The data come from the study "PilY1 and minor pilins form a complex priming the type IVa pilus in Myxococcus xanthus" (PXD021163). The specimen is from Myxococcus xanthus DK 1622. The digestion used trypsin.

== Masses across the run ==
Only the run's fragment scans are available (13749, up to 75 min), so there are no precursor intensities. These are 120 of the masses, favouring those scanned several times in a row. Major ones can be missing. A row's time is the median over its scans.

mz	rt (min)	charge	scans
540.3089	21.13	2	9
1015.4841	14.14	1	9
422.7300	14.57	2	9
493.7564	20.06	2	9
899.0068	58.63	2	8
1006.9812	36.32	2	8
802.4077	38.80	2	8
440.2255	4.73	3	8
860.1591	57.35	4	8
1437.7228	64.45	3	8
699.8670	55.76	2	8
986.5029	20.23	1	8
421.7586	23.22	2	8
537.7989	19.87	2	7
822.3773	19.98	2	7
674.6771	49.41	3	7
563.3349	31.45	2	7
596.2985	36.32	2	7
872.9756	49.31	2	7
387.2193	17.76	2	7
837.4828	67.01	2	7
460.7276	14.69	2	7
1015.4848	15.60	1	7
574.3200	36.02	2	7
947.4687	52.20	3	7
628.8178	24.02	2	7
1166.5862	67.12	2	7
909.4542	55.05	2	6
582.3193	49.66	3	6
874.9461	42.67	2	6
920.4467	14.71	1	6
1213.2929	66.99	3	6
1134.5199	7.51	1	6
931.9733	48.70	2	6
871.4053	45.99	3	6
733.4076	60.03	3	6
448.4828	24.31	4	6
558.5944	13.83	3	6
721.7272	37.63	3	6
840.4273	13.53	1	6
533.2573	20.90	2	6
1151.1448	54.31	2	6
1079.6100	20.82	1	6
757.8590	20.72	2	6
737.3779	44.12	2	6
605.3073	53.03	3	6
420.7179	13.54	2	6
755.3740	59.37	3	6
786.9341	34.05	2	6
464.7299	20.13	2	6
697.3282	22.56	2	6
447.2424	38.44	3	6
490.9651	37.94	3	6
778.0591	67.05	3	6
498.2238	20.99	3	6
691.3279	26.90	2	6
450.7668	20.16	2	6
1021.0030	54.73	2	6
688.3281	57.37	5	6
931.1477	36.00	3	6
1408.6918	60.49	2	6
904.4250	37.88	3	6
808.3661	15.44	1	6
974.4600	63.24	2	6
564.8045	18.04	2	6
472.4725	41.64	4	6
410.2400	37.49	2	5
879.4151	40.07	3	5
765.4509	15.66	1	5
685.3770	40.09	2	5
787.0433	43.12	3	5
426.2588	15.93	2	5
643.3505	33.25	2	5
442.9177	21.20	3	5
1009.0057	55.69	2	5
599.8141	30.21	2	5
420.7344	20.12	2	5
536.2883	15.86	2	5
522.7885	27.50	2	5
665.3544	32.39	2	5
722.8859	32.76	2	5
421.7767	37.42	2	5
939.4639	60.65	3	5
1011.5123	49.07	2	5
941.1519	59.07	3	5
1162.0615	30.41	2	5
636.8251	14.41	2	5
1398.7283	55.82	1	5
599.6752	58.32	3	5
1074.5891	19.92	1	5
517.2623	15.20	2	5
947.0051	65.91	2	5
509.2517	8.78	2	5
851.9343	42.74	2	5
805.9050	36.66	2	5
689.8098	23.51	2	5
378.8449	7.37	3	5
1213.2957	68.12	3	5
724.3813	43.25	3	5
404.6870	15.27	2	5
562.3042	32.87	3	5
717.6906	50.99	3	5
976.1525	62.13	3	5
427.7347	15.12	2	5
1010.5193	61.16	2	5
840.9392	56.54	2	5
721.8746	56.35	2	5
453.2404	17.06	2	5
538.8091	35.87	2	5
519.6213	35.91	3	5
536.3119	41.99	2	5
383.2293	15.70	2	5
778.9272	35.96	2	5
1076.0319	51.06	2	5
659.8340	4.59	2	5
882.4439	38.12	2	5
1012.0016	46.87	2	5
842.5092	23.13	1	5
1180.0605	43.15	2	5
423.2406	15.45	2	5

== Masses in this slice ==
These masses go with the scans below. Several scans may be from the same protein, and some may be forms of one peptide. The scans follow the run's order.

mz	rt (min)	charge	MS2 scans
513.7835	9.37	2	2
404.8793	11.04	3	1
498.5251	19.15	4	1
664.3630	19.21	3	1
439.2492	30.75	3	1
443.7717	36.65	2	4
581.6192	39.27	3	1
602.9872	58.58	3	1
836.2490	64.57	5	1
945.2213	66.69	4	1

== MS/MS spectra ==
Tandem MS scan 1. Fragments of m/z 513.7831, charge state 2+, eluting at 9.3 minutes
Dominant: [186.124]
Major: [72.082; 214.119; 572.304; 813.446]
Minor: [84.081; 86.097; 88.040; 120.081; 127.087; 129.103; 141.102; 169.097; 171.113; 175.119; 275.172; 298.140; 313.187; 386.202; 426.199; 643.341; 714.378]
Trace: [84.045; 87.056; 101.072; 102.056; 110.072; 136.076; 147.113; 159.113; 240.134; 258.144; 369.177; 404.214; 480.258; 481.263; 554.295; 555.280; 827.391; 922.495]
Peptide: NVVAAPAEQK
Confidence: confident
Peak identities:
y1	147.113
y2	275.172
y3	404.214
y5	572.304
y6	643.341
y7	714.378
y8	813.446
b2	214.119
b3	313.187
y1-H2O	129.103
y2-NH3	258.144
y3-H2O	386.202
y5-H2O	554.295
y5-NH3	555.280
a1	87.056
a2	186.124
int AP-CO	141.102
int AP	169.097
int VA	171.113
int AAP	240.134
int PAE	298.140
int APAE	369.177
int PAEQ	426.199
imm. V	72.082
imm. E-H2O	84.045
imm. K-NH3	84.081
imm. Q	101.072
imm. E	102.056

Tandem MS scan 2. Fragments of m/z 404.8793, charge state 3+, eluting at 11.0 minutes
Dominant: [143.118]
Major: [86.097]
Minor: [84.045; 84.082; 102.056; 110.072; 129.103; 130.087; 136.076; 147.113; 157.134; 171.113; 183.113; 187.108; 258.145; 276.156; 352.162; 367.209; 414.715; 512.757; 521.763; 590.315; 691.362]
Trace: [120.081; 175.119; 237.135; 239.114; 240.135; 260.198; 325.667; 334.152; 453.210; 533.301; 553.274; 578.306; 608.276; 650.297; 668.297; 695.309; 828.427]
Peptide: GIDVHTGSAVEK
Confidence: confident
Peak identities:
y1	147.113
y2	276.156
y6	590.315
y7	691.362
y8	828.427
y8 2+	414.715
y10 2+	521.763
y11 2+	578.306
b2	171.113
y1-H2O	129.103
y1-NH3	130.087
y10-H2O 2+	512.757
a2	143.118
a3	258.145
int VH	237.135
int HT	239.114
int DVH	352.162
int DVHT	453.210
imm. E-H2O	84.045
imm. K-NH3	84.082
imm. L/I	86.097
imm. E	102.056
imm. H	110.072

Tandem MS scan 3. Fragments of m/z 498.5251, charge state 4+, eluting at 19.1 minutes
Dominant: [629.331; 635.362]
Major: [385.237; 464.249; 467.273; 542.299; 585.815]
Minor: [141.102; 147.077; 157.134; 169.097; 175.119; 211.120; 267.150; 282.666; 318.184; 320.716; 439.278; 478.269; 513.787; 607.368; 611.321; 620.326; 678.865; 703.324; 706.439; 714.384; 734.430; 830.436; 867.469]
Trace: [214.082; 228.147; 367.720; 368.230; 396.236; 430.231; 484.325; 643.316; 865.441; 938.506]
Peptide: ARPAAPAVSSGAADERVPLR
Confidence: confident
Peak identities:
y1	175.119
y4	484.325
y5 2+	320.716
y6 2+	385.237
y8 2+	478.269
y9 2+	513.787
y10 2+	542.299
y11 2+	585.815
y12 2+	629.331
y13 2+	678.865
y14 2+	714.384
b2	228.147
b4	396.236
b5	467.273
b6 2+	282.666
b7	635.362
b7 2+	318.184
b8	734.430
b8 2+	367.720
y3-NH3	368.230
y7-NH3	867.469
y8-NH3	938.506
y12-H2O 2+	620.326
b2-NH3	211.120
a5	439.278
a7	607.368
a8	706.439
int PA-CO	141.102
int PA	169.097

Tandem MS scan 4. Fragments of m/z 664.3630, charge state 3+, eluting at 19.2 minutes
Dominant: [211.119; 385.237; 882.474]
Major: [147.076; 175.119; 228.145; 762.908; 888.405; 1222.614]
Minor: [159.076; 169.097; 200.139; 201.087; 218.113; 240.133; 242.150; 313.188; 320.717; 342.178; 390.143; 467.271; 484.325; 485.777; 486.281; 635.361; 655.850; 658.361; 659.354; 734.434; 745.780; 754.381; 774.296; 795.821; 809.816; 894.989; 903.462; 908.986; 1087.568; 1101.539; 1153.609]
The same neutral mass as scan 3, in a different charge state and at about the same time. The peaks in common include that scan's b2, b5, b7, b8, y1, y4, y5 2+ and y6 2+.
Peptide: ARPAAPAVSSGAADERVPLR
Confidence: fairly confident
Peak identities:
y1	175.119
y4	484.325
y5 2+	320.717
y6 2+	385.237
y15 2+	762.908
y18 2+	882.474
b2	228.145
b5	467.271
b7	635.361
b8	734.434
b14	1222.614
b16 2+	754.381
b19 2+	908.986
b2-NH3	211.119
parent-H2O 3+	658.361
int PA	169.097
int PAA	240.133

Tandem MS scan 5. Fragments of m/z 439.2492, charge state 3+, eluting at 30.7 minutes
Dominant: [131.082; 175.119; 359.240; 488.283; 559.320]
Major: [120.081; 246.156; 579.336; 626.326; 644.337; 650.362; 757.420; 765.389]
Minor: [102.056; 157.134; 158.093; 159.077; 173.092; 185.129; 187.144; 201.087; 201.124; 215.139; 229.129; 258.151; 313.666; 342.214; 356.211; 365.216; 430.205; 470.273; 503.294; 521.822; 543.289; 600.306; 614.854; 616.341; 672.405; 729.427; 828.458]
Peptide: SADRLTLAELAR
Confidence: confident
Peak identities:
y1	175.119
y2	246.156
y3	359.240
y4	488.283
y5	559.320
y6	672.405
y9 2+	521.822
y10 2+	579.336
y11 2+	614.854
b2	159.077
b4	430.205
b5	543.289
b6	644.337
b7	757.420
b8	828.458
y1-NH3	158.093
y2-NH3	229.129
y3-NH3	342.214
y4-H2O	470.273
b6-H2O	626.326
b6-H2O 2+	313.666
a2	131.082
a6	616.341
a7	729.427
int LA-CO	157.134
int AE-CO	173.092
int LA	185.129
int LT-CO	187.144
int AE	201.087
int LT	215.139
imm. E	102.056

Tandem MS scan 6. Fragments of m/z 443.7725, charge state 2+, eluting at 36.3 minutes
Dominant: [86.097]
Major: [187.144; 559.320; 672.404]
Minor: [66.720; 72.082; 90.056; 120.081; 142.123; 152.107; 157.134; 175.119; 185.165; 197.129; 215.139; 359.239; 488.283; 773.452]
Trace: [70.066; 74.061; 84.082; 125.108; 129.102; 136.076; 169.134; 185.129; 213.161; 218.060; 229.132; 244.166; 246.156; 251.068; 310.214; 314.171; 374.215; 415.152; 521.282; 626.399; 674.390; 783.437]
Against scan 5, the neutral mass is about 429.20 Da lighter. The peaks in common include scan 5's y1, y2, y3, y4, y5 and y6. Moved by the same mass: that scan's b6 to 215.139 (b2 here).
Peptide: LTLAELAR
Confidence: confident
Peak identities:
y1	175.119
y2	246.156
y3	359.239
y4	488.283
y5	559.320
y6	672.404
y7	773.452
b2	215.139
y2-NH3	229.132
b2-H2O	197.129
b3-H2O	310.214
a2	187.144
int LA-CO	157.134
int LA	185.129
int LAE	314.171
imm. T	74.061
imm. L/I	86.097

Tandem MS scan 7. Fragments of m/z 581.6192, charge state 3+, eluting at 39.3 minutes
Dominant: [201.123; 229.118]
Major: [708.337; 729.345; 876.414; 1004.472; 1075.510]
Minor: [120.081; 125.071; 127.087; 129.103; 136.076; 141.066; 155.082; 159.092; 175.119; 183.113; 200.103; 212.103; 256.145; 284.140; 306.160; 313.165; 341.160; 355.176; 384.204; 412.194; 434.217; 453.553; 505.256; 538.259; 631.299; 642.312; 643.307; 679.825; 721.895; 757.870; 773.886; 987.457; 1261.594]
Peptide: VEVGPWAQFSHAQMR
Confidence: confident
Peak identities:
y1	175.119
y2	306.160
y3	434.217
y4	505.256
y5	642.312
y6	729.345
y7	876.414
y8	1004.472
y9	1075.510
y9 2+	538.259
y10	1261.594
y10 2+	631.299
y11 2+	679.825
y12 2+	708.337
y13 2+	757.870
b2	229.118
a2	201.123
int GP-CO	127.087
int GP	155.082
int AQ	200.103
int PW-CO	256.145
int PW	284.140
int GPW	341.160
int PWA	355.176
imm. F	120.081
imm. W	159.092

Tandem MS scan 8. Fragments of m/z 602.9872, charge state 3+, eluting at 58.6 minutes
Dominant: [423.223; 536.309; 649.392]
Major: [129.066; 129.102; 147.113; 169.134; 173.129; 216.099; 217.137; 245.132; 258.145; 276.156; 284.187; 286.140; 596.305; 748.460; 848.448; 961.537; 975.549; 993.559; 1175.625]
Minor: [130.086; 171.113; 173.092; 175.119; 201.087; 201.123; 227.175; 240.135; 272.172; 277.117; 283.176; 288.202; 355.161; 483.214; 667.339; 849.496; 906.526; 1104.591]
Peptide: AGSLDGLAESGTVLLFEK
Confidence: confident
Peak identities:
y1	147.113
y2	276.156
y3	423.223
y4	536.309
y5	649.392
y6	748.460
y8	906.526
y9	993.559
b2	129.066
b3	216.099
y1-H2O	129.102
y1-NH3	130.086
y2-H2O	258.145
y9-H2O	975.549
y10-H2O	1104.591
y11-H2O	1175.625
b6-H2O	483.214
b7-H2O	596.305
b8-H2O	667.339
int GL	171.113
int AE-CO	173.092
int SL-CO	173.129
int AE	201.087
int SL	201.123
int LL	227.175
int FE	277.117
int LDG	286.140

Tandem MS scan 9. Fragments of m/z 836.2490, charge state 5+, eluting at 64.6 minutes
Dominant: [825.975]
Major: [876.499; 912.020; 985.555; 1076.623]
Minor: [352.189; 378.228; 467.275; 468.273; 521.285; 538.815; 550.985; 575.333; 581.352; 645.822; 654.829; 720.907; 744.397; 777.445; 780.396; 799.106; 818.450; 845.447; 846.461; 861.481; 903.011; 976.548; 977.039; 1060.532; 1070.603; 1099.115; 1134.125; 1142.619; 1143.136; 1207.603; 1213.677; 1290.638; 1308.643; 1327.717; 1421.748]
Peptide: LKMEELTGGTFTISSLGQSGGLFATPIINHPEVGILGVHR
Confidence: confident
Peak identities:
y4	468.273
y5	581.352
y10	1076.623
y10 2+	538.815
y11	1213.677
y12	1327.717
y13 2+	720.907
y14 2+	777.445
y15 2+	825.975
y15 3+	550.985
y16 2+	876.499
y17 2+	912.020
y18 2+	985.555
y20 2+	1070.603
y21 2+	1099.115
y22 2+	1142.619
y25 3+	861.481
b6	744.397
b7	845.447
b10	1060.532
b11	1207.603
b12	1308.643
b12 2+	654.829
b13	1421.748
y17-H2O 2+	903.011
y18-H2O 2+	976.548
y18-NH3 2+	977.039
y22-NH3 2+	1134.125
b12-H2O	1290.638
b12-H2O 2+	645.822
int PIINH	575.333

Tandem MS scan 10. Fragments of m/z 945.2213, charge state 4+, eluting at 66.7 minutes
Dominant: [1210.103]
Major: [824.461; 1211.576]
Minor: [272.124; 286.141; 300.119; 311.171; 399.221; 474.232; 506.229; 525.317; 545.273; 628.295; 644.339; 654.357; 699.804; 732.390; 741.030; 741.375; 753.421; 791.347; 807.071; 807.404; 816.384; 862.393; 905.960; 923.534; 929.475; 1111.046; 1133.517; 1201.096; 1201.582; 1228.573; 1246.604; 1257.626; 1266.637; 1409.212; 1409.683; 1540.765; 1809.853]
Peptide: TSEPNVYAVGDIIPTPMLAHMASAEC[Carbamidomethyl]VVAVEHIAGK
Confidence: fairly confident
Peak identities:
y5	525.317
y6	654.357
y7	753.421
y8	824.461
y9	923.534
y15	1540.765
y21 2+	1111.046
y21 3+	741.030
y23 2+	1210.103
y23 3+	807.071
y24 2+	1266.637
y27 2+	1409.212
b6	628.295
b7	791.347
b8	862.393
b11	1133.517
b12	1246.604
y23-H2O 2+	1201.096
y23-NH3 2+	1201.582
y24-H2O 2+	1257.626
b3-H2O	300.119
b12-H2O	1228.573
int VGD	272.124
int GDI	286.141
int PNV	311.171
int GDII	399.221
int PNVY	474.232
int PNVYA	545.273
int PNVYAV	644.339
y23 3+ isotope	807.404

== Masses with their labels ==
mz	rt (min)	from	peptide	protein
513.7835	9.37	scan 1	NVVAAPAEQK	Dihydrolipoamide acetyltransferase component of pyruvate dehydrogenase complex (Q1D4N1)
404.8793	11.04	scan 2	GIDVHTGSAVEK	lpdA
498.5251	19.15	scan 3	ARPAAPAVSSGAADERVPLR	Dihydrolipoamide acetyltransferase component of pyruvate dehydrogenase complex (Q1D4N1)
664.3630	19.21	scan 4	ARPAAPAVSSGAADERVPLR	Dihydrolipoamide acetyltransferase component of pyruvate dehydrogenase complex (Q1D4N1)
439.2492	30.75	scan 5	SADRLTLAELAR	Dihydrolipoamide acetyltransferase component of pyruvate dehydrogenase complex (Q1D4N1)
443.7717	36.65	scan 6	LTLAELAR	Dihydrolipoamide acetyltransferase component of pyruvate dehydrogenase complex (Q1D4N1)
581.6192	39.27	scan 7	VEVGPWAQFSHAQMR	Outer membrane protein beta-barrel domain-containing protein (Q1D7M4)
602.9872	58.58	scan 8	AGSLDGLAESGTVLLFEK	ABC3 transporter permease C-terminal domain-containing protein (Q1D9M5)
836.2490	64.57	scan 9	LKMEELTGGTFTISSLGQSGGLFATPIINHPEVGILGVHR	Dihydrolipoamide acetyltransferase component of pyruvate dehydrogenase complex (Q1D4N1)
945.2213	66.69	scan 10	TSEPNVYAVGDIIPTPMLAHMASAEC[Carbamidomethyl]VVAVEHIAGK	lpdA

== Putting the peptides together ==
- Scans 1, 3, 4, 5, 6 and 9: 5 peptides of Dihydrolipoamide acetyltransferase component of pyruvate dehydrogenase complex (MXAN_4217, Q1D4N1). These scans cover residues 160-189, 296-307 and 321-360 of its 416 residues.
- Scans 2 and 10: 2 peptides of Dihydrolipoyl dehydrogenase (lpdA, Q1D4M9). These scans cover residues 229-240 and 301-336 of its 465 residues.